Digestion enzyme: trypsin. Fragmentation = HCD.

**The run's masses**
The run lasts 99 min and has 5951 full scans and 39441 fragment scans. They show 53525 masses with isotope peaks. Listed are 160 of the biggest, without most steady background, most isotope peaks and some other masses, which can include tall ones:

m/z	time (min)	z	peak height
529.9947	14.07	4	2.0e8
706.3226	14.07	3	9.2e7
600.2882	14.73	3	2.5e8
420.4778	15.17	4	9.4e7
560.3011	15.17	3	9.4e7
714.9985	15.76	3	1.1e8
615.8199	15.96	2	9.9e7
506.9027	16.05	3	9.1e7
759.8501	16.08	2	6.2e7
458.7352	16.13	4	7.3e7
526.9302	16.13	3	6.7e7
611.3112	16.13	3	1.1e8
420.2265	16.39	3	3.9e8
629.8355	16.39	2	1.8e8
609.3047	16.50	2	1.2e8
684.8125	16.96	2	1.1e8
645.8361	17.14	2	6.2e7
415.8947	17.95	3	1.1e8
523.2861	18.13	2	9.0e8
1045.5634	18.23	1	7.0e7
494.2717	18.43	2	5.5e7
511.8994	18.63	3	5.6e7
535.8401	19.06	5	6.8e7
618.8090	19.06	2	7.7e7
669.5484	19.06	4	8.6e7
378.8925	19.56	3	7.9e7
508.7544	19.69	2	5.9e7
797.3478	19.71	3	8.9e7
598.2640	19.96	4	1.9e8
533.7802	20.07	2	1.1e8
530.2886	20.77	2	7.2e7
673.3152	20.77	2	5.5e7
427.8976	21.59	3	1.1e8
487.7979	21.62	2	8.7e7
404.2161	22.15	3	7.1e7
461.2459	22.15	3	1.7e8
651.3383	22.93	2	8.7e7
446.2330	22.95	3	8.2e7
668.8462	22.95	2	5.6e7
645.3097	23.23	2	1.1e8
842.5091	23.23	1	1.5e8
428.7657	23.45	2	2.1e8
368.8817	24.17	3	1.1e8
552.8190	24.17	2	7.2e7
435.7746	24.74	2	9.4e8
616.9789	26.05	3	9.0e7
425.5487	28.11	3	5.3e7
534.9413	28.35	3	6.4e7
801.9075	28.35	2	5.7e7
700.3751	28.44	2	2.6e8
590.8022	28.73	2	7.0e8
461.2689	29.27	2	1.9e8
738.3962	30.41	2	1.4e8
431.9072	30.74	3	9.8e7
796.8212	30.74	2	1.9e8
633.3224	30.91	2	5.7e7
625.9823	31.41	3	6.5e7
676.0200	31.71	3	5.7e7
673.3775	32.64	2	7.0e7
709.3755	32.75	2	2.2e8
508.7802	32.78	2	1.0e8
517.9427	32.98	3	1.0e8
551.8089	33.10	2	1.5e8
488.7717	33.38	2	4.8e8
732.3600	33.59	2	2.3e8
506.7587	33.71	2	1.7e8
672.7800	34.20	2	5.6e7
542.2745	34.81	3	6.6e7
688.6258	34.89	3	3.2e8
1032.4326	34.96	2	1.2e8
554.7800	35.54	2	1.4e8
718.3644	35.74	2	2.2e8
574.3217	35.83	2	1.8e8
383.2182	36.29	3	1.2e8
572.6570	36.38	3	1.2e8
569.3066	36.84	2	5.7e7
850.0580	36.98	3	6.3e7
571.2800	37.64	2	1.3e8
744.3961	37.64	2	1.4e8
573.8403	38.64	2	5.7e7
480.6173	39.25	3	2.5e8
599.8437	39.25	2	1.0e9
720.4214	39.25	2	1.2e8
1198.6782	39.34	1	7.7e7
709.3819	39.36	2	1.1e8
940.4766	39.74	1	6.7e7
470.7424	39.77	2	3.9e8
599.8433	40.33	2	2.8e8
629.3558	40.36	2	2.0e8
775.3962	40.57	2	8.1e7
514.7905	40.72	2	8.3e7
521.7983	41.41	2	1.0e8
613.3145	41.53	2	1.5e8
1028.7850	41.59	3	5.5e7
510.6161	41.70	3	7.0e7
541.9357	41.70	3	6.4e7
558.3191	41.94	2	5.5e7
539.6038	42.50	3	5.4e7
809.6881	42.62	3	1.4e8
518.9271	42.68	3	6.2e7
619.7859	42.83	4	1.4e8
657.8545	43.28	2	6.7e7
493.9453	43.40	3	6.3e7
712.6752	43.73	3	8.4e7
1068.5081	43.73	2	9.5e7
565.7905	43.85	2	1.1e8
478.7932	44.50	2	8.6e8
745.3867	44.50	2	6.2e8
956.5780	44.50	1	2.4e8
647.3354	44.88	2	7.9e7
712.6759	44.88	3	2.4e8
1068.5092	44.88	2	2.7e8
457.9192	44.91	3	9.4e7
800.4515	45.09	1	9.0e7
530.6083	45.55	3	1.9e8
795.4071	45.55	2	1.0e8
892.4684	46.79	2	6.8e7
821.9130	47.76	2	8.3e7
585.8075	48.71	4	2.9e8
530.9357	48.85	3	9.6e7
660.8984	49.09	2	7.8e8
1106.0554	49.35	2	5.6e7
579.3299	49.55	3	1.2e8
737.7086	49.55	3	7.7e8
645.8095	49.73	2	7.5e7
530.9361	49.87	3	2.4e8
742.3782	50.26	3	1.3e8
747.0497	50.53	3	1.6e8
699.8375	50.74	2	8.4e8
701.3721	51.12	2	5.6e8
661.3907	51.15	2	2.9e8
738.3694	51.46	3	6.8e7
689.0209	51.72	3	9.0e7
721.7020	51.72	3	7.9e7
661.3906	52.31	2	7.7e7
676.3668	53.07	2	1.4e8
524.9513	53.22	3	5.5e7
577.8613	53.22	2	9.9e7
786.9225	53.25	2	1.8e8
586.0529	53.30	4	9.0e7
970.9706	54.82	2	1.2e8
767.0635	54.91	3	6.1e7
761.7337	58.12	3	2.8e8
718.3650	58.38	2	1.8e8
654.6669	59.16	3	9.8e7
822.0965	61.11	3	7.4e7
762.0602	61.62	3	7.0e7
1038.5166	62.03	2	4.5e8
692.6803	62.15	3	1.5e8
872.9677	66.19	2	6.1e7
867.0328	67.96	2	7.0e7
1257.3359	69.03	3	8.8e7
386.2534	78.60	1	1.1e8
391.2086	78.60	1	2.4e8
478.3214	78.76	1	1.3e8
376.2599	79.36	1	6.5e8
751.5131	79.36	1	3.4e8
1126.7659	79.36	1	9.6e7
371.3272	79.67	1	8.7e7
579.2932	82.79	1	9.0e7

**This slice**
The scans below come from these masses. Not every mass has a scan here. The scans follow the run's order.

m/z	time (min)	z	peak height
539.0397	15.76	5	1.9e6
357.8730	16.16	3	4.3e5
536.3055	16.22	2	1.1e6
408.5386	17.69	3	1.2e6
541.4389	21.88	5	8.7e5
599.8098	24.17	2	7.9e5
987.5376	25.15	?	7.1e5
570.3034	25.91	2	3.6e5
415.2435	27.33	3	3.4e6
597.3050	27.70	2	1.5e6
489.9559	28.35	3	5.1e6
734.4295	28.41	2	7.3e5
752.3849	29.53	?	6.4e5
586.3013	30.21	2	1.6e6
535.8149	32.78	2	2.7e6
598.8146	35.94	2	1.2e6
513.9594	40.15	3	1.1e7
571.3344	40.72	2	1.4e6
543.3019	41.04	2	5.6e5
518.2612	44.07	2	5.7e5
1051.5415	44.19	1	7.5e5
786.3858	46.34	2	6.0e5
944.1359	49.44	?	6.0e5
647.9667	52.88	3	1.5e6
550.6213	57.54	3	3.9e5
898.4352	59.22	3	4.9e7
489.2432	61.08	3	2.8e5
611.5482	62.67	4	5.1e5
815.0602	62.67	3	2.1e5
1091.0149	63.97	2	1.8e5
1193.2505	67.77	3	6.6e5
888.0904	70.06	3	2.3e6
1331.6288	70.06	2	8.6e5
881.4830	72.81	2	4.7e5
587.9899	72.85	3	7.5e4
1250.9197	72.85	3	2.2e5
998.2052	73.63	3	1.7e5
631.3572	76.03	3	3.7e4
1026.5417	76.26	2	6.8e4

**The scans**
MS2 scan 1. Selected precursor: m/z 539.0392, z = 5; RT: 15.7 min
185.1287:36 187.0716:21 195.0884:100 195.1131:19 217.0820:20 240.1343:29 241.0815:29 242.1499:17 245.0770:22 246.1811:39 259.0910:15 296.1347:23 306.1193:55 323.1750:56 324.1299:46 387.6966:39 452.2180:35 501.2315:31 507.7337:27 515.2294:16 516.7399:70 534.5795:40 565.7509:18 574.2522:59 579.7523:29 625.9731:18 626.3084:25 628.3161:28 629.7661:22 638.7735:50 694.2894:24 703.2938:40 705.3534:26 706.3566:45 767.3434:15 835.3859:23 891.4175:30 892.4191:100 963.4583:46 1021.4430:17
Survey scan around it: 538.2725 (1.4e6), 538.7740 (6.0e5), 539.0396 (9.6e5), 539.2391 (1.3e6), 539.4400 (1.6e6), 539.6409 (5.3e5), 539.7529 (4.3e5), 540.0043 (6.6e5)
What each peak is:
y5^2+: 323.1750
y6^2+ +E: 387.6966
y7^2+ +E: 452.2180
y8^2+ +E: 516.7399
y9^2+ +D: 574.2522
y10^2+ +E: 638.7735
y11^2+ +E: 703.2938
y12^2+ +K: 767.3434
b2 +HG: 195.0884
b3 +E: 324.1299
b8^2+: 515.2294
b9^2+ +E: 579.7523
y5-NH3: 628.3161
y8-H2O^2+: 507.7337
y10-H2O^2+: 629.7661
y11-H2O^2+: 694.2894
b3-H2O: 306.1193
a3: 296.1347
int GE: 187.0716
int ED-CO: 217.0820
int EE-H2O: 241.0815
int ED: 245.0770
int EE: 259.0910
Assignment: HGEW[+15.9949]RPSYEKEEDEEEGQRER [65%]

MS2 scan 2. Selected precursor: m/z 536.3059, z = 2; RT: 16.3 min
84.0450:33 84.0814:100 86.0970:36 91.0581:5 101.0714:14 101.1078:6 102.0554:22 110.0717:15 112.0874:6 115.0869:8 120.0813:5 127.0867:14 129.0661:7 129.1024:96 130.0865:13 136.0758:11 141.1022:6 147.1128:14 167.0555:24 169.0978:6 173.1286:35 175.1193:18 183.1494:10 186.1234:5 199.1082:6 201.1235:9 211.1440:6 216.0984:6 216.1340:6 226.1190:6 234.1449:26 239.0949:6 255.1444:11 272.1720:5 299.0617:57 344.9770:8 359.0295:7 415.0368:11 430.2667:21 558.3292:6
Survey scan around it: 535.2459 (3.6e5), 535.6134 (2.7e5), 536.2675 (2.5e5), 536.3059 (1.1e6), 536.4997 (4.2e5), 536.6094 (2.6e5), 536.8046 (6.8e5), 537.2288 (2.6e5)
What each peak is:
y1 +K: 147.1128
y2 +S: 234.1449
y4 +PV: 430.2667
y1-H2O: 129.1024
y1-NH3: 130.0865
y2-H2O: 216.1340
b2-NH3: 211.1440
a1: 101.1078
imm(K-NH3): 84.0814
imm(L/I): 86.0970
Assignment: KVADDIPVSK [90%]

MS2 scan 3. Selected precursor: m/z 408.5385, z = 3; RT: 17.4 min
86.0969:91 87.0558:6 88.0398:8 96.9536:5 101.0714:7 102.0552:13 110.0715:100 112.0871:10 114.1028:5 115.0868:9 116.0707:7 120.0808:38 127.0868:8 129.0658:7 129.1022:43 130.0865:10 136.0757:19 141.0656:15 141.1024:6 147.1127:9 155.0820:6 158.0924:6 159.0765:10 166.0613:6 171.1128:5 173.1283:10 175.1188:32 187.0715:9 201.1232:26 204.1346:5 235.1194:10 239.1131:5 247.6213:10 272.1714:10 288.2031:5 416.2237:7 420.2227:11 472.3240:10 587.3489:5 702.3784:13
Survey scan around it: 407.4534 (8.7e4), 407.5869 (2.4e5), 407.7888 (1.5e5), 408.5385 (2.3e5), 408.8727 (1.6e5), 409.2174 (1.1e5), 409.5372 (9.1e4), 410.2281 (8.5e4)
What each peak is:
y1 +R: 175.1188
y2 +L: 288.2031
y4 +AL: 472.3240
y5 +D: 587.3489
y6 +D: 702.3784
y7^2+ +H: 420.2227
b2 +PG: 155.0820
y1-NH3: 158.0924
a2: 127.0868
int GE-CO: 159.0765
int GE: 187.0715
int TH: 239.1131
imm(L/I): 86.0969
imm(D): 88.0398
imm(E): 102.0552
imm(H): 110.0715
imm(R-NH3): 112.0871
Assignment: PGETHDDALLR [99%]

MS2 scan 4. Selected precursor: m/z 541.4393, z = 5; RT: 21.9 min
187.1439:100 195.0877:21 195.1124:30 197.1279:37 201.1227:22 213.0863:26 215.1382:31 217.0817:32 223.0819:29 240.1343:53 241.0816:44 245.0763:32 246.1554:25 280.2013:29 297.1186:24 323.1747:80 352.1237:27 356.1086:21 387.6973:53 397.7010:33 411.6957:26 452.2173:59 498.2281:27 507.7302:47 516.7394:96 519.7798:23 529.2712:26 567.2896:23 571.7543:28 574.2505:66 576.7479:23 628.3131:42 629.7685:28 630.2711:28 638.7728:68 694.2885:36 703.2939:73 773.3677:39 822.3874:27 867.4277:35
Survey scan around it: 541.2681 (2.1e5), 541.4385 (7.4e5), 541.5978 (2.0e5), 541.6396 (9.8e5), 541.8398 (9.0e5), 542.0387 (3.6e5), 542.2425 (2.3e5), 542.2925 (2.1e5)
What each peak is:
y5^2+: 323.1747
y6^2+ +E: 387.6973
y7^2+ +E: 452.2173
y8^2+ +E: 516.7394
y9^2+ +D: 574.2505
y10^2+ +E: 638.7728
y11^2+ +E: 703.2939
b2 +[+27.9949]-HG: 223.0819
b3 +E: 352.1237
y5-NH3: 628.3131
y8-H2O^2+: 507.7302
y10-H2O^2+: 629.7685
y11-H2O^2+: 694.2885
b9-H2O^2+: 576.7479
a2: 195.0877
int ED-CO: 217.0817
int ED: 245.0763
y10-H2O^2+ isotope: 630.2711
Assignment: [+27.9949]-HGEWRPSYEKEEDEEEGQRER [40%]

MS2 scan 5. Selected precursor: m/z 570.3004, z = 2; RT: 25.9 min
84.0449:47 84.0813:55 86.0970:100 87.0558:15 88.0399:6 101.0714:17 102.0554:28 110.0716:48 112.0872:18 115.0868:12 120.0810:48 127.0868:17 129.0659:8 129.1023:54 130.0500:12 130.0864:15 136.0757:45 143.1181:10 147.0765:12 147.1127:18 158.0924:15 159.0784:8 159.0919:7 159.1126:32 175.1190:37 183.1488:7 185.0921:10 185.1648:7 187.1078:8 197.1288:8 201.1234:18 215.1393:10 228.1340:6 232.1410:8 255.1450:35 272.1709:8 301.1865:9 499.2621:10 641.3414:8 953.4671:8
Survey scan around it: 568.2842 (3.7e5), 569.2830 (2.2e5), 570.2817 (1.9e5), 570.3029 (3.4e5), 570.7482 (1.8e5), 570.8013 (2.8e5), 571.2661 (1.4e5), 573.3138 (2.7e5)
What each peak is: none made
Assignment: no confident match

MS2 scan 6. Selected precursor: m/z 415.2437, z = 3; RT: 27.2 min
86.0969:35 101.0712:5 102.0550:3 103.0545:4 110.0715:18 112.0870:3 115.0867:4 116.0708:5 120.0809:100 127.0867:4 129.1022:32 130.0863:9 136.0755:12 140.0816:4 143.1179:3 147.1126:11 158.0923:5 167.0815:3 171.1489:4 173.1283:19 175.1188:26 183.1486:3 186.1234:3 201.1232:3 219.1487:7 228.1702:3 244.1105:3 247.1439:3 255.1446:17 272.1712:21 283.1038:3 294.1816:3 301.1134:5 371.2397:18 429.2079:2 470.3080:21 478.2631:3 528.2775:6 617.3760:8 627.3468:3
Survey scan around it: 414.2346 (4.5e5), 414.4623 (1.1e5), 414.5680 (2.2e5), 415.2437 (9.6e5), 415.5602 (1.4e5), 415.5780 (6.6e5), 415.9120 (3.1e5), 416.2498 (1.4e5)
What each peak is:
y1 +R: 175.1188
y2 +P: 272.1712
y3 +V: 371.2397
y3^2+: 186.1234
y4 +V: 470.3080
y5 +F: 617.3760
b2 +VK: 228.1702
b5 +QGD: 528.2775
b6 +V: 627.3468
y1-NH3: 158.0923
y2-NH3: 255.1446
b9-NH3^2+: 478.2631
int VF-CO: 219.1487
int VF: 247.1439
int QGD: 301.1134
int KQGD: 429.2079
imm(Q): 101.0712
imm(R-NH3): 112.0870
imm(F): 120.0809
Assignment: VKQGDVFVVPR [99%]

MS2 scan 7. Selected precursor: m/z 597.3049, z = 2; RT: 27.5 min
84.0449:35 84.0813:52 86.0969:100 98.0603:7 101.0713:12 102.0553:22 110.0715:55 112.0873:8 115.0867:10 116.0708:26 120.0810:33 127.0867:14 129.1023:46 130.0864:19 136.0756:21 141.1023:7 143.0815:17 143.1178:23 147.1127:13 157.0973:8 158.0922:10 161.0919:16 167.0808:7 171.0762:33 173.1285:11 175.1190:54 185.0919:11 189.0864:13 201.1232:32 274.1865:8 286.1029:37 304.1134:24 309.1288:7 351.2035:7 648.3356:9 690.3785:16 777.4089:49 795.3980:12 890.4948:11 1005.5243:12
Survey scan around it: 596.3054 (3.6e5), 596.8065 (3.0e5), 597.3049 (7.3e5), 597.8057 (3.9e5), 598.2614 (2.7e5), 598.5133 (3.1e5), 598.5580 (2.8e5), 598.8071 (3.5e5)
What each peak is:
y1 +R: 175.1190
y6: 690.3785
y7 +S: 777.4089
y8 +I: 890.4948
y9 +D: 1005.5243
b2 +ST: 189.0864
b3 +D: 304.1134
y1-NH3: 158.0922
b2-H2O: 171.0762
b3-H2O: 286.1029
a2: 161.0919
int IS-CO: 173.1285
int IS: 201.1232
imm(E-H2O): 84.0449
imm(L/I): 86.0969
imm(E): 102.0553
imm(R-NH3): 112.0873
Assignment: STDISSSVLER [99%]

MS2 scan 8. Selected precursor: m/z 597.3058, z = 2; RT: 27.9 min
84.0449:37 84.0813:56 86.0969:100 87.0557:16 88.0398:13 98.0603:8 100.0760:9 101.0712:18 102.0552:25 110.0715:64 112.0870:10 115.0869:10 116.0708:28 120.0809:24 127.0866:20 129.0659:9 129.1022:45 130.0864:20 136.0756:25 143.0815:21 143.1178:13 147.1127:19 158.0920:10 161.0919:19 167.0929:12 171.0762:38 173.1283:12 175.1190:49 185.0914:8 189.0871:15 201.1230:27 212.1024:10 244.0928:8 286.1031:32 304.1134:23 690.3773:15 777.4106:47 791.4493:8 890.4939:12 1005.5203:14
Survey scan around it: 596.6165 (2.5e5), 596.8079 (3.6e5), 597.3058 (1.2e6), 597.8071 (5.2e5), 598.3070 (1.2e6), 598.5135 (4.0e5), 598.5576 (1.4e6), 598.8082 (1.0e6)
The same precursor as scan 7 and at about the same time. Recurring here: that scan's b2, b3, y1, y6, y7, y8 and y9.
What each peak is:
y1 +R: 175.1190
y6: 690.3773
y7 +S: 777.4106
y8 +I: 890.4939
y9 +D: 1005.5203
b2 +ST: 189.0871
b3 +D: 304.1134
y1-NH3: 158.0920
b2-H2O: 171.0762
b3-H2O: 286.1031
a2: 161.0919
imm(E-H2O): 84.0449
imm(L/I): 86.0969
imm(D): 88.0398
imm(E): 102.0552
imm(R-NH3): 112.0870
Assignment: STDISSSVLER [99%]

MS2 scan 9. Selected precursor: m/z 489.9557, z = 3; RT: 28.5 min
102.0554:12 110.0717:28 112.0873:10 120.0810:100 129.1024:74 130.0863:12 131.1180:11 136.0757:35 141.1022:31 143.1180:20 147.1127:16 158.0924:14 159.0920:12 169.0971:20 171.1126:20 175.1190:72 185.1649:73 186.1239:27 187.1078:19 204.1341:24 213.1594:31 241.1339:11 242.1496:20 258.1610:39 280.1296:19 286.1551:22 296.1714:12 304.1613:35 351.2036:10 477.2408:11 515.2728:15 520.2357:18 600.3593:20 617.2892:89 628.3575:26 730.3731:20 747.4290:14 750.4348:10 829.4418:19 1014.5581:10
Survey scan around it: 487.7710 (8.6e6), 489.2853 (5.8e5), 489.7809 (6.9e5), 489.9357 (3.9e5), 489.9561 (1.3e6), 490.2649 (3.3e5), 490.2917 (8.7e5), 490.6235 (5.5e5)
What each peak is:
y1 +R: 175.1190
y2 +E: 304.1613
y4 +SE: 520.2357
y5 +P: 617.2892
y6 +I: 730.3731
y7 +V: 829.4418
y8 +K[+57.0215]: 1014.5581
y10^2+ +IQ: 628.3575
b2 +VI: 213.1594
y1-NH3: 158.0924
a2: 185.1649
imm(E): 102.0554
imm(R-NH3): 112.0873
Assignment: VIIQK[+57.0215]VIPSEER [90%]

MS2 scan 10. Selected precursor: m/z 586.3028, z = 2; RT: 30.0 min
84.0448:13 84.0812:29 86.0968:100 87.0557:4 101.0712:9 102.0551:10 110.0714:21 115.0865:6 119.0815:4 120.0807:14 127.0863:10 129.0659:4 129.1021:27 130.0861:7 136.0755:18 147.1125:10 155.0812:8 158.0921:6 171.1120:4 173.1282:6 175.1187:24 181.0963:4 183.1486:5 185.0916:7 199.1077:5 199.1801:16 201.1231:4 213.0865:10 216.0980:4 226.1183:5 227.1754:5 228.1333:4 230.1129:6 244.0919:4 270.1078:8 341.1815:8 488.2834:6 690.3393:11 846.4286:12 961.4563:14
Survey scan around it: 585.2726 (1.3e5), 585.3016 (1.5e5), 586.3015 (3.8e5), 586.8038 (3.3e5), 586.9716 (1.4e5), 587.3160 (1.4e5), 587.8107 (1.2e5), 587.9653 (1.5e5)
What each peak is:
y1 +R: 175.1187
y4 +EAL: 488.2834
y6 +SD: 690.3393
y8 +GV: 846.4286
y9 +D: 961.4563
y1-NH3: 158.0921
a2: 183.1486
int PDG: 270.1078
imm(E-H2O): 84.0448
imm(L/I): 86.0968
imm(E): 102.0551
Assignment: LPDGVSDEALR [99%]

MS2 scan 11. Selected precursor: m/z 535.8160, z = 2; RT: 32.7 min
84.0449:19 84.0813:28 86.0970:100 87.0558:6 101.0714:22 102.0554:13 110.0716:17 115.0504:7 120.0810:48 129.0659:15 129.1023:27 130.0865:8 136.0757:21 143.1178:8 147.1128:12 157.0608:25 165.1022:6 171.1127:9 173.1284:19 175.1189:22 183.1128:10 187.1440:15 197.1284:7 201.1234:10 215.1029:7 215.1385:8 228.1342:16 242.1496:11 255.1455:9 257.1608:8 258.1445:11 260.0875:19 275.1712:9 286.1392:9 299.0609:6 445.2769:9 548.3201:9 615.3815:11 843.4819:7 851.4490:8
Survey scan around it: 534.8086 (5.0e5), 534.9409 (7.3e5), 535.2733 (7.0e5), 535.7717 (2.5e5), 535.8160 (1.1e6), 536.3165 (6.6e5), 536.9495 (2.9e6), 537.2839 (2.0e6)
What each peak is:
y1 +K: 147.1128
y2 +Q: 275.1712
y4 +AV: 445.2769
y6 +GI: 615.3815
b2 +GA: 129.0659
b3 +V: 228.1342
y1-H2O: 129.1023
y1-NH3: 130.0865
y2-H2O: 257.1608
y2-NH3: 258.1445
a2: 101.0714
int GIA: 242.1496
int AVD: 286.1392
imm(Q-NH3): 84.0449
imm(K-NH3): 84.0813
imm(L/I): 86.0970
Assignment: GAVDLGIAVQK [99%]

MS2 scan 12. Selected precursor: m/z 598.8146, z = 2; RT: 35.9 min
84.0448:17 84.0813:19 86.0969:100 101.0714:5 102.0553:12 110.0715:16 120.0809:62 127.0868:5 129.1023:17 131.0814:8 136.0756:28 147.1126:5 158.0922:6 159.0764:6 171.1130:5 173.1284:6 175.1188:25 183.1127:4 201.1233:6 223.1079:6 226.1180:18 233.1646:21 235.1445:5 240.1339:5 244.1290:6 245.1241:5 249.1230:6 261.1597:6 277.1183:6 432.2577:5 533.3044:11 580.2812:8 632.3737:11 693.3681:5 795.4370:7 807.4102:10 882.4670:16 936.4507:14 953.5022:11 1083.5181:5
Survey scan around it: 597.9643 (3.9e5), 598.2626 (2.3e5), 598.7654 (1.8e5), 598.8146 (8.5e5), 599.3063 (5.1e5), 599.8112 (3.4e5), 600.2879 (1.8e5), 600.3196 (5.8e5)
What each peak is:
y1 +R: 175.1188
y4 +GIS: 432.2577
y5 +T: 533.3044
y6 +V: 632.3737
y7 +Y: 795.4370
y8 +S: 882.4670
y9 +A: 953.5022
b3 +GSV: 244.1290
y1-NH3: 158.0922
y2-NH3: 245.1241
b3-H2O: 226.1180
int AS-CO: 131.0814
int AS: 159.0764
int VA: 171.1130
int VT-CO: 173.1284
int VT-H2O: 183.1127
int VT: 201.1233
imm(L/I): 86.0969
imm(Y): 136.0756
Assignment: GSVASYVTGISR [99%]
Likely also present: IFENLQNYR, 2+, precursor 598.81. Ions: b2 261.1597, y4 580.2812, y5 693.3681, y6 807.4102, y7 936.4507, y8 1083.5181

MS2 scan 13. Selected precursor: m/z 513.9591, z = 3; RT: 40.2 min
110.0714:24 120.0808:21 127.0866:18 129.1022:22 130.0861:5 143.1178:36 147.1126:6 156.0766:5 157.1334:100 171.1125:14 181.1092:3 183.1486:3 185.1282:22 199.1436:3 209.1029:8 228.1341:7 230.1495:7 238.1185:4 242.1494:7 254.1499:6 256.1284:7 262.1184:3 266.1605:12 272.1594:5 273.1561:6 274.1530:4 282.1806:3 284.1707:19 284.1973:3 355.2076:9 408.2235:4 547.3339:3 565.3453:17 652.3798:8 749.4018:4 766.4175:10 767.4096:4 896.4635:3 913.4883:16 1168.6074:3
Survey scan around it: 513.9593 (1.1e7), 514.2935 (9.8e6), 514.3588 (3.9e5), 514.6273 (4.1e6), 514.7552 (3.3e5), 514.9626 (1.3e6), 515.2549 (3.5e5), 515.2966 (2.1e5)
What each peak is:
y1 +K: 147.1126
y2 +H: 284.1707
y3 +A: 355.2076
y5 +PL: 565.3453
y6 +S: 652.3798
y7 +N: 766.4175
y8 +F: 913.4883
b2 +AI: 185.1282
b3 +G: 242.1494
y1-H2O: 129.1022
y1-NH3: 130.0861
y2-H2O: 266.1605
y8-NH3: 896.4635
y10-NH3: 1168.6074
a2: 157.1334
int IG-CO: 143.1178
int IG: 171.1125
int AH-CO: 181.1092
int AH: 209.1029
int GIT-H2O: 254.1499
int FN: 262.1184
int GIT: 272.1594
int TK[+43.0058]: 273.1561
int PLA: 282.1806
int IGI: 284.1973
imm(H): 110.0714
imm(F): 120.0808
Assignment: AIGITK[+43.0058]FNSPLAHK [85%]

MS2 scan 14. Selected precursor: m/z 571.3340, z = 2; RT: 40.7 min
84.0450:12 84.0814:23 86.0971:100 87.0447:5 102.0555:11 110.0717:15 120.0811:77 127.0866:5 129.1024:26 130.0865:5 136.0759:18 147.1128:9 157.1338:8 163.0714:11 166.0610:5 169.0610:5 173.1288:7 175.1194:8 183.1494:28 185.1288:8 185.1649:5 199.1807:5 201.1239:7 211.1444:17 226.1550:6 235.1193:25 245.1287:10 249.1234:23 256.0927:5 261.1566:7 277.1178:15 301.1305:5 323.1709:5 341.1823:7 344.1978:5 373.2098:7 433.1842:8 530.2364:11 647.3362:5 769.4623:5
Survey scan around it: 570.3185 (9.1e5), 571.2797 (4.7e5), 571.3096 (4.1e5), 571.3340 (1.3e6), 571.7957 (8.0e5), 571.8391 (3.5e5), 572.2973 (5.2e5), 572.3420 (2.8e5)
What each peak is:
y1 +K: 147.1128
y3 +EP: 373.2098
b7: 769.4623
y1-H2O: 129.1024
y1-NH3: 130.0865
y2-H2O: 226.1550
imm(E-H2O): 84.0450
imm(K-NH3): 84.0814
imm(L/I): 86.0971
imm(E): 102.0555
Assignment: KLSMLPVEPK [50%]; or LTAAINVSGAPK [5%]

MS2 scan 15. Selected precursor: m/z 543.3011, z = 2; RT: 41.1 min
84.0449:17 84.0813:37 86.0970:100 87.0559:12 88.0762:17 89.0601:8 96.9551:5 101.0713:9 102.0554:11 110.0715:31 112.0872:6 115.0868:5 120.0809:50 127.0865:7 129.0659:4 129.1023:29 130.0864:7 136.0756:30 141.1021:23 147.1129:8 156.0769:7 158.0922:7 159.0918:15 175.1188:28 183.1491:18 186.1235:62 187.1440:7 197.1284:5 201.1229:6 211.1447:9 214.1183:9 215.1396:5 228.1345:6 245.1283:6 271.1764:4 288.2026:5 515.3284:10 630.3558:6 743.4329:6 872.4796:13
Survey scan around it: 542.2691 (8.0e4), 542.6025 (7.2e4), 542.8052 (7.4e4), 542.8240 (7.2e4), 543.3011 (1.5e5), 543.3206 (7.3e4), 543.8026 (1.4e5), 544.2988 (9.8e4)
What each peak is:
y1 +R: 175.1188
y2 +I: 288.2026
y4 +NI: 515.3284
y5 +D: 630.3558
y6 +L: 743.4329
y7 +E: 872.4796
b2 +[+57.0215]-GV: 214.1183
y1-NH3: 158.0922
y2-NH3: 271.1764
a1: 87.0559
a2: 186.1235
int NI: 228.1345
imm(E-H2O): 84.0449
imm(L/I): 86.0970
imm(E): 102.0554
imm(R-NH3): 112.0872
Assignment: [+57.0215]-GVELDNIIR [65%]

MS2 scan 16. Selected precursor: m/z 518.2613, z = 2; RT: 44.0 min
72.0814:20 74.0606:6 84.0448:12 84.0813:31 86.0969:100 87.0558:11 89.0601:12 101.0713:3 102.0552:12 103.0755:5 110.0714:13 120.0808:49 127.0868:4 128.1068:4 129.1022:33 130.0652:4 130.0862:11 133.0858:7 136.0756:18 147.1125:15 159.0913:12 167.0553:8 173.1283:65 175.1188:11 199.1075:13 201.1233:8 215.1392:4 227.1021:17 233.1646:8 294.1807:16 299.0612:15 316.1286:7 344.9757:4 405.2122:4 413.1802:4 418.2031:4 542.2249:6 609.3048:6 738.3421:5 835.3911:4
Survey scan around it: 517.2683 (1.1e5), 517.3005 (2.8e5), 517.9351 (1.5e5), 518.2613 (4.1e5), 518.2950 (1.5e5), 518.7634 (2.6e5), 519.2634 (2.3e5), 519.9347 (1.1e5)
What each peak is:
y1 +K: 147.1125
y2 +F: 294.1807
y4 +WE: 609.3048
y5 +E: 738.3421
y6 +P: 835.3911
y6^2+: 418.2031
b2 +SL: 201.1233
y1-H2O: 129.1022
y1-NH3: 130.0862
y3-H2O: 405.2122
a2: 173.1283
int PE-CO: 199.1075
int PE: 227.1021
int EW: 316.1286
int PEW: 413.1802
int PEWE: 542.2249
imm(E-H2O): 84.0448
imm(K-NH3): 84.0813
imm(L/I): 86.0969
imm(E): 102.0552
imm(F): 120.0808
imm(W): 159.0913
Assignment: SLPEWEFK [98%]

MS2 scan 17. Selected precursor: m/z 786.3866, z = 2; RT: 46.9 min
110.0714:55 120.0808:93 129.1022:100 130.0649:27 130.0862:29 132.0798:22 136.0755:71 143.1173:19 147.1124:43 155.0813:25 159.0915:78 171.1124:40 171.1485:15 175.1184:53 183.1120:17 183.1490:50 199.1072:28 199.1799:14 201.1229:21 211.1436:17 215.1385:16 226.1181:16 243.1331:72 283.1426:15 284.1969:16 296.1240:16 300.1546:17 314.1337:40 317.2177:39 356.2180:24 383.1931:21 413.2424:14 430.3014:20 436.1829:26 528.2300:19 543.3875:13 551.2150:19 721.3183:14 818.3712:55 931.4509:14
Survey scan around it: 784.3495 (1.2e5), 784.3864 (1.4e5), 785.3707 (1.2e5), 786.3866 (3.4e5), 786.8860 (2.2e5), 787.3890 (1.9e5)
What each peak is:
y1 +K: 147.1124
y3 +C[+71.0371]D: 436.1829
y4 +D: 551.2150
y6 +GI: 721.3183
y7 +P: 818.3712
y8 +L: 931.4509
b2 +IP: 211.1436
y1-H2O: 129.1022
y1-NH3: 130.0862
a2: 183.1490
a3: 284.1969
int PTD-H2O: 296.1240
int PTD: 314.1337
int DLPG: 383.1931
int PTDVD: 528.2300
Assignment: IPTDVDLPGIDC[+71.0371]DK [75%]

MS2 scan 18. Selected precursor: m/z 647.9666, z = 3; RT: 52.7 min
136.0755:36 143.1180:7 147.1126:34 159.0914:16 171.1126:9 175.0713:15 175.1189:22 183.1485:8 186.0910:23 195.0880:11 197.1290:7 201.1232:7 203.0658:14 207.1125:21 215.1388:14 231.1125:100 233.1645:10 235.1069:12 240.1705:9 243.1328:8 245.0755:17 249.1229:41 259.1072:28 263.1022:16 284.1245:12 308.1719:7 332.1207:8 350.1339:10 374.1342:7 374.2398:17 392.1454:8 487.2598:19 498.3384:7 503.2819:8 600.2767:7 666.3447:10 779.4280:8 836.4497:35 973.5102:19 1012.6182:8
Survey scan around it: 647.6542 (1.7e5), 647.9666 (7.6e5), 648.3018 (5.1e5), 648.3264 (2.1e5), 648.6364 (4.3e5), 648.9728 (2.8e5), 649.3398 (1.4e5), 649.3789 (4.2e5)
What each peak is:
y1 +K: 147.1126
y4 +GGI: 374.2398
y5 +E: 503.2819
y6 +Y: 666.3447
y7 +L: 779.4280
y8 +G: 836.4497
y9 +H: 973.5102
y9^2+: 487.2598
b3 +EFD: 392.1454
b2-H2O: 259.1072
b3-H2O: 374.1342
a2: 249.1229
int HGL: 308.1719
int FDS: 350.1339
imm(Y): 136.0755
Assignment: EFDSFDEVHGLYEGGIK [99%]

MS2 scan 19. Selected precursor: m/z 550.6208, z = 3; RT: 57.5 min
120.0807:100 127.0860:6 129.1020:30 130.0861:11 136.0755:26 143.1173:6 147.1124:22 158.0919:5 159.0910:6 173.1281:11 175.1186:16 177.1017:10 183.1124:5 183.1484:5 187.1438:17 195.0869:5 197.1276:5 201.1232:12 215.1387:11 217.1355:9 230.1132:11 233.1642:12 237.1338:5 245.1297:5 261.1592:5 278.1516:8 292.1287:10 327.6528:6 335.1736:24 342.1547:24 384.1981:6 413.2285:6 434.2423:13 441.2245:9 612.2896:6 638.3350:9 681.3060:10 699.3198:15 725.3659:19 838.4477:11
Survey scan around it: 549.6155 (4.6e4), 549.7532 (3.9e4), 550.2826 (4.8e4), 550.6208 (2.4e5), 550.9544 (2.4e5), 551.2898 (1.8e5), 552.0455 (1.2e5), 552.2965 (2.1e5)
What each peak is:
y1 +K: 147.1124
y2 +M: 278.1516
y3 +G: 335.1736
y4 +V: 434.2423
y6 +GF: 638.3350
y7 +S: 725.3659
y8 +L: 838.4477
b3 +FGH: 342.1547
b4 +V: 441.2245
b6 +GN: 612.2896
b7 +S: 699.3198
y1-H2O: 129.1020
y1-NH3: 130.0861
b7-H2O: 681.3060
a2: 177.1017
a4: 413.2285
int SI-CO: 173.1281
int SI-H2O: 183.1124
int GH: 195.0869
int SI: 201.1232
int HV: 237.1338
int SGF: 292.1287
imm(F): 120.0807
Assignment: FGHVGNSILSGFVGMK [99%]

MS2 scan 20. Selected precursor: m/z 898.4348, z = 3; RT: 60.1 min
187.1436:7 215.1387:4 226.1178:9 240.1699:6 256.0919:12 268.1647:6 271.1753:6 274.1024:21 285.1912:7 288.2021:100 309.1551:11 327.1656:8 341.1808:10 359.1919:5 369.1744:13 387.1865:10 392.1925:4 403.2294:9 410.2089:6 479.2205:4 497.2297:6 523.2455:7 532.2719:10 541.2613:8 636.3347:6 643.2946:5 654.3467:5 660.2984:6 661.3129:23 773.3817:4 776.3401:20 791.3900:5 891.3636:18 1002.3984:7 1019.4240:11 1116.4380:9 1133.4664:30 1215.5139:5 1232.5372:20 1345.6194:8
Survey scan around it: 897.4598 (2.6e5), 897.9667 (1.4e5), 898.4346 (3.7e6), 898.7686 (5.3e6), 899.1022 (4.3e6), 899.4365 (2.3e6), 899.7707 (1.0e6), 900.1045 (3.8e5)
What each peak is:
y2 +LR: 288.2021
y3 +D: 403.2294
y4 +E: 532.2719
y5 +E: 661.3129
y6 +D: 776.3401
y7 +D: 891.3636
y8 +Q: 1019.4240
y9 +N: 1133.4664
y10 +V: 1232.5372
y11 +L: 1345.6194
b3 +GDT: 274.1024
b4 +I: 387.1865
y2-NH3: 271.1753
y8-NH3: 1002.3984
y9-NH3: 1116.4380
y10-NH3: 1215.5139
b3-H2O: 256.0919
b4-H2O: 369.1744
b5-NH3: 541.2613
b6-NH3: 654.3467
a4: 359.1919
int TI-CO: 187.1436
int TI: 215.1387
int PAG: 226.1178
int IK[+43.0058]: 285.1912
int PAGT: 327.1656
Assignment: GDTIK[+43.0058]IPAGTTSYLVNQDDEEDLR [45%]; or GDTIK[+43.0058]LPAGTTSYLVNQDDEEDLR [45%]

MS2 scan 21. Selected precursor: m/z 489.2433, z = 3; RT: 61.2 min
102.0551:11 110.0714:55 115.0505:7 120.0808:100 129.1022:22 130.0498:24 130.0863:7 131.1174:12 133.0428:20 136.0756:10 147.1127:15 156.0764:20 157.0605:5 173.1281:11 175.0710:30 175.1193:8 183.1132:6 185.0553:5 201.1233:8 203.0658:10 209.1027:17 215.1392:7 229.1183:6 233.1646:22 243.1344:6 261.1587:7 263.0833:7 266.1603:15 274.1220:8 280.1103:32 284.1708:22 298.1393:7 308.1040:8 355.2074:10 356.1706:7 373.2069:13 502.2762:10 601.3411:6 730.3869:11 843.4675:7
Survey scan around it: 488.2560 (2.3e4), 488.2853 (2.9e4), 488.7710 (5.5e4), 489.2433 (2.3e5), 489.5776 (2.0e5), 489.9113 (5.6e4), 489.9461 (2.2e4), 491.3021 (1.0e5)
What each peak is:
y1 +K: 147.1127
y2 +H: 284.1708
y3 +A: 355.2074
y4 +F: 502.2762
y5 +V: 601.3411
y6 +E: 730.3869
y7 +I: 843.4675
b2 +DS: 203.0658
y1-H2O: 129.1022
y1-NH3: 130.0863
y2-H2O: 266.1603
b2-H2O: 185.0553
b3-H2O: 298.1393
a2: 175.0710
int SL-CO: 173.1281
int SL-H2O: 183.1132
int SL: 201.1233
int AH: 209.1027
int IE-CO: 215.1392
int EV: 229.1183
int FI-CO: 233.1646
int IE: 243.1344
int FI: 261.1587
int LC[+57.0215]: 274.1220
int C[+57.0215]F-CO: 280.1103
int C[+57.0215]F: 308.1040
int FAH: 356.1706
imm(E): 102.0551
imm(H): 110.0714
imm(F): 120.0808
imm(C(cam)): 133.0428
Assignment: DSLC[+57.0215]FIEVFAHK [99%]

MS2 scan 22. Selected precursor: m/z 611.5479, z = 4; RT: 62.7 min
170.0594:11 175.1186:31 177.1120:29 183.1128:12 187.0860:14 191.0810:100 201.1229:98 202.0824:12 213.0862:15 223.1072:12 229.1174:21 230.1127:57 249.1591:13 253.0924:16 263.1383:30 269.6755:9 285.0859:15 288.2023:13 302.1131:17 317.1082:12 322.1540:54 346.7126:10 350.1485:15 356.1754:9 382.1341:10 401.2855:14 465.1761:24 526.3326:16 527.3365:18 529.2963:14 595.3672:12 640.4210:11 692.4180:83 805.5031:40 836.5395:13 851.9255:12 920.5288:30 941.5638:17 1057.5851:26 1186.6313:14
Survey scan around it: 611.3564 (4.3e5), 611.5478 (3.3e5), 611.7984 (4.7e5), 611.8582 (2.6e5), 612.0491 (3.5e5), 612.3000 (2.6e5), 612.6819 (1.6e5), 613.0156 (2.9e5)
What each peak is:
y1 +R: 175.1186
y2 +L: 288.2023
y3 +L: 401.2855
y4^2+ +H: 269.6755
y5 +G: 595.3672
y6 +P: 692.4180
y6^2+: 346.7126
y7 +L: 805.5031
y8 +D: 920.5288
y9 +H: 1057.5851
y9^2+: 529.2963
y10 +E: 1186.6313
y15^2+: 851.9255
b2 +YW: 350.1485
b3 +D: 465.1761
a2: 322.1540
int SL-H2O: 183.1128
int SL: 201.1229
int SN: 202.0824
int DL: 229.1174
int HD: 253.0924
int WD: 302.1131
int SND: 317.1082
int EHD: 382.1341
Assignment: YWDLYSNDSLEHDLPGHLLR [99%]

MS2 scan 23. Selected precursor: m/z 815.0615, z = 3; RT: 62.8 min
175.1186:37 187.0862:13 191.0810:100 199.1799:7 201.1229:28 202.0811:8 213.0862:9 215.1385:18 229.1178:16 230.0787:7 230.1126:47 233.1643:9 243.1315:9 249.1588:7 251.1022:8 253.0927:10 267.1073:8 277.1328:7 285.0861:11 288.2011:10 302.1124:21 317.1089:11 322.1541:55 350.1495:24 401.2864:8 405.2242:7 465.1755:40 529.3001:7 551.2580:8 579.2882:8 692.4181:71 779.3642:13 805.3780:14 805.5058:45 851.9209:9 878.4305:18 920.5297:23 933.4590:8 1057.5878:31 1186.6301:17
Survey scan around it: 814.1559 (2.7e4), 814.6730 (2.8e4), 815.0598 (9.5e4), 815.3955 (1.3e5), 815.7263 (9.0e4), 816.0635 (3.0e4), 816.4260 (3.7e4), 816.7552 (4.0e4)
Same neutral mass as scan 22, at another charge and at about the same time. Shared peaks include that scan's y3, y6, y7, y8, y9, y9^2+, y10 and y15^2+.
What each peak is:
y1 +R: 175.1186
y2 +L: 288.2011
y3 +L: 401.2864
y6 +PGH: 692.4181
y7 +L: 805.5058
y8 +D: 920.5297
y9 +H: 1057.5878
y9^2+: 529.3001
y10 +E: 1186.6301
y15^2+: 851.9209
y16^2+ +Y: 933.4590
b2 +YW: 350.1495
b3 +D: 465.1755
a2: 322.1541
int SL: 201.1229
int SN: 202.0811
int LE-CO: 215.1385
int DL: 229.1178
int ND: 230.0787
int LE: 243.1315
int YS: 251.1022
int HD: 253.0927
int EH: 267.1073
int WD: 302.1124
int SND: 317.1089
int LPGH: 405.2242
Assignment: YWDLYSNDSLEHDLPGHLLR [99%]

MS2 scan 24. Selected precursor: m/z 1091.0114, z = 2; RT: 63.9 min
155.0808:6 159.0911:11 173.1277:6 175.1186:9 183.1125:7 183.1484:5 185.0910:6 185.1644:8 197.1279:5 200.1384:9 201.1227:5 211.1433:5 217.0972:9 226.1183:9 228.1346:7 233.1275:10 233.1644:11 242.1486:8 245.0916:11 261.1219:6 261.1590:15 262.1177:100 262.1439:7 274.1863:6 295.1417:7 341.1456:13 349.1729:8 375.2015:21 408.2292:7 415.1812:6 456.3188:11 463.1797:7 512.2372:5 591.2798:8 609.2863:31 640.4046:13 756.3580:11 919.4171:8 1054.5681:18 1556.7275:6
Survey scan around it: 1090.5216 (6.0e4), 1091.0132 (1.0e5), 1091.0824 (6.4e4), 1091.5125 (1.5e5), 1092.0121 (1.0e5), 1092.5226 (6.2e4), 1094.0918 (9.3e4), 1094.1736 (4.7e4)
What each peak is:
y2 +DK: 262.1439
y3 +S: 349.1729
y4 +Y: 512.2372
y5 +P: 609.2863
y6 +F: 756.3580
y7 +Y: 919.4171
b2 +FN: 262.1177
b3 +I: 375.2015
y5-H2O: 591.2798
y14-CH4SO: 1556.7275
b2-NH3: 245.0916
int PG: 155.0808
int SP: 185.0910
int NI-CO: 200.1384
int PGA: 226.1183
int NI: 228.1346
int PY-CO: 233.1275
int PY: 261.1219
int PGAD: 341.1456
int PYSD: 463.1797
Assignment: FNIVSPGADM[+15.9949]TIYFPYSDK [75%]; or FNIVSP[+15.9949]GADMTIYFPYSDK [10%]

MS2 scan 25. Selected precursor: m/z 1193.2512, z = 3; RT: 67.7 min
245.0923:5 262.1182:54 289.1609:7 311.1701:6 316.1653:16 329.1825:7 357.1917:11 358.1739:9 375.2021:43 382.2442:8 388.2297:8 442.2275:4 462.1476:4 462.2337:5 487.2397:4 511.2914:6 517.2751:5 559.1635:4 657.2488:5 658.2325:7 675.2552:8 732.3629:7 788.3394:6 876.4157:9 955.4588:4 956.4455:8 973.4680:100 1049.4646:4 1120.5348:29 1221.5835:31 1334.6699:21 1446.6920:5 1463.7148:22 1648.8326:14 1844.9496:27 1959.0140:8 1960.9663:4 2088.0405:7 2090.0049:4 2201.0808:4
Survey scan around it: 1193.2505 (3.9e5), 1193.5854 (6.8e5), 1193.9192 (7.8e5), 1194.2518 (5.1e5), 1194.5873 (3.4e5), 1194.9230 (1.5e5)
What each peak is:
y2 +NR: 289.1609
y3 +V: 388.2297
y4 +E: 517.2751
y6 +SQ: 732.3629
y8 +GS: 876.4157
y9 +P: 973.4680
y9^2+: 487.2397
y10 +F: 1120.5348
y11 +T: 1221.5835
y12 +L: 1334.6699
y13 +E: 1463.7148
y14 +K[+57.0215]: 1648.8326
y16 +PV: 1844.9496
y18 +EN: 2088.0405
b2 +NF: 262.1182
b3 +L: 375.2021
b4 +S: 462.2337
y9-H2O: 955.4588
y9-NH3: 956.4455
y13-NH3: 1446.6920
b2-NH3: 245.0923
b3-H2O: 357.1917
b3-NH3: 358.1739
int NPV: 311.1701
int ISQ: 329.1825
int PVK[+57.0215]: 382.2442
int DNVI: 442.2275
Assignment: NFLSGSDDNVISQIENPVK[+57.0215]ELTFPGSSQEVNR [90%]

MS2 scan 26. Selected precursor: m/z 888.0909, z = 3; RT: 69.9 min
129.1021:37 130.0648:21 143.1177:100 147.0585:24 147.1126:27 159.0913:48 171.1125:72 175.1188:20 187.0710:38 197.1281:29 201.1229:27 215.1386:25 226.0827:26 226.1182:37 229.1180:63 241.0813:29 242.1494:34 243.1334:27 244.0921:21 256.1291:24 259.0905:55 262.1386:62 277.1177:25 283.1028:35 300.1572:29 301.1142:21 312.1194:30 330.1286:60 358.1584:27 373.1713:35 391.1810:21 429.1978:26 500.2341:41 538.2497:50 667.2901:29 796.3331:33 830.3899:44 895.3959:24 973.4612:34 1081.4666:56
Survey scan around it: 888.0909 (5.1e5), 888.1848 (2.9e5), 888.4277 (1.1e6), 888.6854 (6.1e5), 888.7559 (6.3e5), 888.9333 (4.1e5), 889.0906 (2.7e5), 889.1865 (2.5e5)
What each peak is:
y1 +K: 147.1126
y2 +D: 262.1386
y3 +E: 391.1810
y4 +F: 538.2497
y5 +E: 667.2901
y6 +E: 796.3331
y7 +V: 895.3959
y9 +GE: 1081.4666
b2 +AV: 171.1125
b3 +E: 300.1572
b4 +E: 429.1978
b5 +A: 500.2341
y1-H2O: 129.1021
y3-H2O: 373.1713
a2: 143.1177
int EG: 187.0710
int VE-CO: 201.1229
int LE-CO: 215.1386
int VE: 229.1180
int EE-H2O: 241.0813
int IQ: 242.1494
int LE: 243.1334
int EE: 259.0905
int EF: 277.1177
int EGN-H2O: 283.1028
int EGN: 301.1142
int EEA-H2O: 312.1194
int EEA: 330.1286
int VEE: 358.1584
imm(W): 159.0913
Assignment: AVEEAIQWLEGNQLGEVEEFEDK [99%]

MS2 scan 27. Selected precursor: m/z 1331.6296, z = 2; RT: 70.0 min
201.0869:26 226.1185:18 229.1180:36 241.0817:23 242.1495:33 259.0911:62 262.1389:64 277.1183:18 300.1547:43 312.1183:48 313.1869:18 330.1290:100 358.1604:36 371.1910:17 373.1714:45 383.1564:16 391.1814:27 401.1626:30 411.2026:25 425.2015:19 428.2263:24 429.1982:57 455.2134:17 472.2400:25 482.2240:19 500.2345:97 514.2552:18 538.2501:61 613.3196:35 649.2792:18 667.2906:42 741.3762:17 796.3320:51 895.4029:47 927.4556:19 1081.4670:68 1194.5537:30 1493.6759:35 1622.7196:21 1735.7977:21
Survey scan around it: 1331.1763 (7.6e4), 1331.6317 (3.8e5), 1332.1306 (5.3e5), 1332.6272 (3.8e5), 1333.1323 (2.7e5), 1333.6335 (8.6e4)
Same neutral mass as scan 26, in a different charge state and at about the same time. Recurring here: that scan's b5, y2, y3, y4, y5, y6, y7 and y9.
What each peak is:
y2 +DK: 262.1389
y3 +E: 391.1814
y4 +F: 538.2501
y5 +E: 667.2906
y6 +E: 796.3320
y7 +V: 895.4029
y9 +GE: 1081.4670
y10 +L: 1194.5537
y13 +GNQ: 1493.6759
y14 +E: 1622.7196
y15 +L: 1735.7977
b3 +AVE: 300.1547
b4 +E: 429.1982
b5 +A: 500.2345
b6 +I: 613.3196
b7 +Q: 741.3762
b8 +W: 927.4556
y3-H2O: 373.1714
y5-H2O: 649.2792
b5-H2O: 482.2240
a5: 472.2400
int EA: 201.0869
int VE: 229.1180
int EE-H2O: 241.0817
int IQ: 242.1495
int EE: 259.0911
int EF: 277.1183
int EEA-H2O: 312.1183
int AIQ: 313.1869
int EEA: 330.1290
int VEE: 358.1604
int IQW: 428.2263
Assignment: AVEEAIQWLEGNQLGEVEEFEDK [99%]

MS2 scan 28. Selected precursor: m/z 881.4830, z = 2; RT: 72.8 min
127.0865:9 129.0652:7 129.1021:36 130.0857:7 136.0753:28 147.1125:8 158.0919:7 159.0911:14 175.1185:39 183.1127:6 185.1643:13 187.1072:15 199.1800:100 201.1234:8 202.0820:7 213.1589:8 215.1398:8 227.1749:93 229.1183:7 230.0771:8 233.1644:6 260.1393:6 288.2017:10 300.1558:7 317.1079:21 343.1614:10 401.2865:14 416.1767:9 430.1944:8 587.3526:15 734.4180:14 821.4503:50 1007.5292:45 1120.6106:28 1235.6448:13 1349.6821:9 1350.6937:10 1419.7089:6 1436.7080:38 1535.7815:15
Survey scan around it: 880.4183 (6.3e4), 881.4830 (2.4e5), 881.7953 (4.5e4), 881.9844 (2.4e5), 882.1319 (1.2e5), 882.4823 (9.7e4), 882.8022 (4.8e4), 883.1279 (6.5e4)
What each peak is:
y1 +R: 175.1185
y2 +L: 288.2017
y3 +L: 401.2865
y5 +GE: 587.3526
y6 +F: 734.4180
y7 +S: 821.4503
y8 +W: 1007.5292
y9 +L: 1120.6106
y10 +D: 1235.6448
y11 +N: 1349.6821
y12 +S: 1436.7080
y13 +V: 1535.7815
b2 +LL: 227.1749
y1-NH3: 158.0919
a2: 199.1800
int LV-CO: 185.1643
int VS: 187.1072
int DL-CO: 201.1234
int SN: 202.0820
int LV: 213.1589
int DL: 229.1183
int ND: 230.0771
int GEL: 300.1558
int SND: 317.1079
int NDL: 343.1614
int VSND: 416.1767
int SNDL: 430.1944
imm(W): 159.0911
y11 isotope: 1350.6937
Assignment: LLVSNDLWSFGELLR [99%]

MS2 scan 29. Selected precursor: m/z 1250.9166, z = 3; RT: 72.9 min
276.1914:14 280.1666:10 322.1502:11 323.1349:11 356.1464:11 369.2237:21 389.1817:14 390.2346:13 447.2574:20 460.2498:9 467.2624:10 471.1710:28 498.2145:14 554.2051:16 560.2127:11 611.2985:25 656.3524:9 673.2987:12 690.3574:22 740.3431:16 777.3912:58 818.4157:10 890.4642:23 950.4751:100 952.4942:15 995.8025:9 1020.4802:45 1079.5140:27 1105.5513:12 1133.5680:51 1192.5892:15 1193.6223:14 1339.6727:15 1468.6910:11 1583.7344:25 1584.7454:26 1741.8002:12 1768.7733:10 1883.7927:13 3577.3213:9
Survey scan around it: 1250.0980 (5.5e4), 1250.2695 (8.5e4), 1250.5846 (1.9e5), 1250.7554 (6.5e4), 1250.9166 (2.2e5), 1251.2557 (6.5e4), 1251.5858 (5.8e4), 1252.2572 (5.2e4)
What each peak is:
y3 +C[+57.0215]YR: 498.2145
y4 +L: 611.2985
y5 +E: 740.3431
y7 +PL: 950.4751
y8 +E: 1079.5140
y9 +L: 1192.5892
y10 +F: 1339.6727
y11 +E: 1468.6910
y12 +D: 1583.7344
b3 +YLL: 390.2346
b7: 818.4157
b9 +SD: 1020.4802
b10 +I: 1133.5680
int PEE: 356.1464
int PEED: 471.1710
y12 isotope: 1584.7454
Assignment: YLLAHGYSDIPEEDTFTNVDEFLEPLELC[+57.0215]YR via the M+2 peak [70%]; or YLLAHGYSDIPEEDTFTN[+0.9840]VDEFLEPLELC[+57.0215]YR via the M+1 peak [20%]

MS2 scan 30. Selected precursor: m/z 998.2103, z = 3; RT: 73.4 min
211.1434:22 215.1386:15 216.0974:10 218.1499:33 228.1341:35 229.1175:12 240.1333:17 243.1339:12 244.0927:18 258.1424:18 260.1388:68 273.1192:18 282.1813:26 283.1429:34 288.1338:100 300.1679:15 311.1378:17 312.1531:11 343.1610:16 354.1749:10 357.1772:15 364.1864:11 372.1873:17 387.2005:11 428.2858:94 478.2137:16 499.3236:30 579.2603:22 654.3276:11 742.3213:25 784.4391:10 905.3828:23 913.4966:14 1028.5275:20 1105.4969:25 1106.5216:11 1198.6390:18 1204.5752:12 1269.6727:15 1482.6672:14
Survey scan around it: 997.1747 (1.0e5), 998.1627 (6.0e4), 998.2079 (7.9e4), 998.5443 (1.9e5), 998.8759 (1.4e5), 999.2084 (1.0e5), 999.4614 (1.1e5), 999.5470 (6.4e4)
What each peak is:
y2 +AK: 218.1499
y4 +PL: 428.2858
y5 +A: 499.3236
y9: 913.4966
y10 +D: 1028.5275
y12 +GI: 1198.6390
y13 +A: 1269.6727
b2 +LW: 300.1679
b6: 784.4391
b5-NH3: 654.3276
int VAG: 228.1341
int VTG-H2O: 240.1333
int VTG: 258.1424
int TGN: 273.1192
int IAP: 282.1813
int GIDG: 343.1610
int EK[+43.0058]A-H2O: 354.1749
int NLE: 357.1772
int EK[+43.0058]A: 372.1873
Assignment: LWEK[+43.0058]ALLNLEVTGNVAGIDGDEIAPLAK [40%]

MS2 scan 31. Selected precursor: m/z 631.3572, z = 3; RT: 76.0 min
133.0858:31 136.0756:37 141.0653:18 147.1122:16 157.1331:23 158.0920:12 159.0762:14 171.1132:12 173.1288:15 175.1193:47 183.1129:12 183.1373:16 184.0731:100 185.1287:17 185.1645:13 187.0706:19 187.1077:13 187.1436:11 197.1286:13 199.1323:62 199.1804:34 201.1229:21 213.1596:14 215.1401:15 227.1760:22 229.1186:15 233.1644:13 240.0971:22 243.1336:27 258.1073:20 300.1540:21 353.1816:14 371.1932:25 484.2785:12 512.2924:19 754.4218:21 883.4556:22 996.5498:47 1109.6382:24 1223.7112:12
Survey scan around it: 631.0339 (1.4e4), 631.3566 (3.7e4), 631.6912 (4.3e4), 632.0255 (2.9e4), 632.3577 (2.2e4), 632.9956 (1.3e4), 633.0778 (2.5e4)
What each peak is:
y1 +R: 175.1193
y4 +HSI: 512.2924
y6 +LE: 754.4218
y7 +E: 883.4556
y8 +L: 996.5498
y9 +I: 1109.6382
b2 +AD: 187.0706
b3 +I: 300.1540
y1-NH3: 158.0920
a2: 159.0762
int LEQ-H2O: 353.1816
int LEQ: 371.1932
int ILEQ: 484.2785
Assignment: ADILEQLILELEHSIR [99%]

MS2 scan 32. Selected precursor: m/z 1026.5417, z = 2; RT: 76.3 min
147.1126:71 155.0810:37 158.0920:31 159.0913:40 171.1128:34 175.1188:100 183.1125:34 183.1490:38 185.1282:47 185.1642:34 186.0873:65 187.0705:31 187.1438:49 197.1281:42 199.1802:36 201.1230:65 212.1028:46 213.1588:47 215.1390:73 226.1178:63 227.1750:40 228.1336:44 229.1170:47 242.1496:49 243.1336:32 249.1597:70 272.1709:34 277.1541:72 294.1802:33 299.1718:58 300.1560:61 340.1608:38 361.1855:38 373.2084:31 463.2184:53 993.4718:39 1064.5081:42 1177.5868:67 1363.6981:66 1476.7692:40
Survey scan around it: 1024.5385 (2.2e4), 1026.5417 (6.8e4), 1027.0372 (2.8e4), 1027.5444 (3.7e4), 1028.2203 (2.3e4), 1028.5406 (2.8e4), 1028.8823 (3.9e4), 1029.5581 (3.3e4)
What each peak is:
y1 +R: 175.1188
y3 +GE: 361.1855
y9: 993.4718
y10 +A: 1064.5081
y11 +L: 1177.5868
y13 +SV: 1363.6981
y14 +L: 1476.7692
b2 +YL: 277.1541
b4 +AD: 463.2184
y1-NH3: 158.0920
a2: 249.1597
int LAD: 300.1560
Assignment: YLADILSVLALTMSAEGER [99%]

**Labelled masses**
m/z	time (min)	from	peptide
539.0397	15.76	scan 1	HGEW[+15.9949]RPSYEKEEDEEEGQRER (uncertain)
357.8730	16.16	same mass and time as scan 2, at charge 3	KVADDIPVSK
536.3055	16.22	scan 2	KVADDIPVSK
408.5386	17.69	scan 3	PGETHDDALLR
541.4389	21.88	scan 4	[+27.9949]-HGEWRPSYEKEEDEEEGQRER (only a guess)
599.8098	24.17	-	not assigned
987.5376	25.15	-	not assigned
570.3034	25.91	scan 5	not assigned
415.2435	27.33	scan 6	VKQGDVFVVPR
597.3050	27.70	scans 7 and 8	STDISSSVLER
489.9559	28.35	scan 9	VIIQK[+57.0215]VIPSEER
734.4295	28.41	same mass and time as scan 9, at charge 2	VIIQK[+57.0215]VIPSEER
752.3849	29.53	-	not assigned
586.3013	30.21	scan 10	LPDGVSDEALR
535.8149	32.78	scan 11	GAVDLGIAVQK
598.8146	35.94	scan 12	GSVASYVTGISR
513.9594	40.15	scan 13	AIGITK[+43.0058]FNSPLAHK
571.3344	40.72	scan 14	KLSMLPVEPK (uncertain)
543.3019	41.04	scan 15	[+57.0215]-GVELDNIIR (uncertain)
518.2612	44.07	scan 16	SLPEWEFK
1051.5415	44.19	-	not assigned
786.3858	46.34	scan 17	IPTDVDLPGIDC[+71.0371]DK (uncertain)
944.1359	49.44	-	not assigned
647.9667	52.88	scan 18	EFDSFDEVHGLYEGGIK
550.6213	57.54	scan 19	FGHVGNSILSGFVGMK
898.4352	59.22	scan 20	GDTIK[+43.0058]IPAGTTSYLVNQDDEEDLR (I or L uncertain)
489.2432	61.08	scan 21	DSLC[+57.0215]FIEVFAHK
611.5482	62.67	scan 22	YWDLYSNDSLEHDLPGHLLR
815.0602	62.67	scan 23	YWDLYSNDSLEHDLPGHLLR
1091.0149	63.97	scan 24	FNIVSPGADM[+15.9949]TIYFPYSDK (site uncertain)
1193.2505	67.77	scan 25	NFLSGSDDNVISQIENPVK[+57.0215]ELTFPGSSQEVNR
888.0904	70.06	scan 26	AVEEAIQWLEGNQLGEVEEFEDK
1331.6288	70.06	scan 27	AVEEAIQWLEGNQLGEVEEFEDK
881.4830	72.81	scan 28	LLVSNDLWSFGELLR
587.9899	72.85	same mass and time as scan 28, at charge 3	LLVSNDLWSFGELLR
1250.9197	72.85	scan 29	YLLAHGYSDIPEEDTFTNVDEFLEPLELC[+57.0215]YR via the M+2 peak (uncertain)
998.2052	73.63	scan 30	LWEK[+43.0058]ALLNLEVTGNVAGIDGDEIAPLAK (only a guess)
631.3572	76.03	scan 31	ADILEQLILELEHSIR
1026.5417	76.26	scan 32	YLADILSVLALTMSAEGER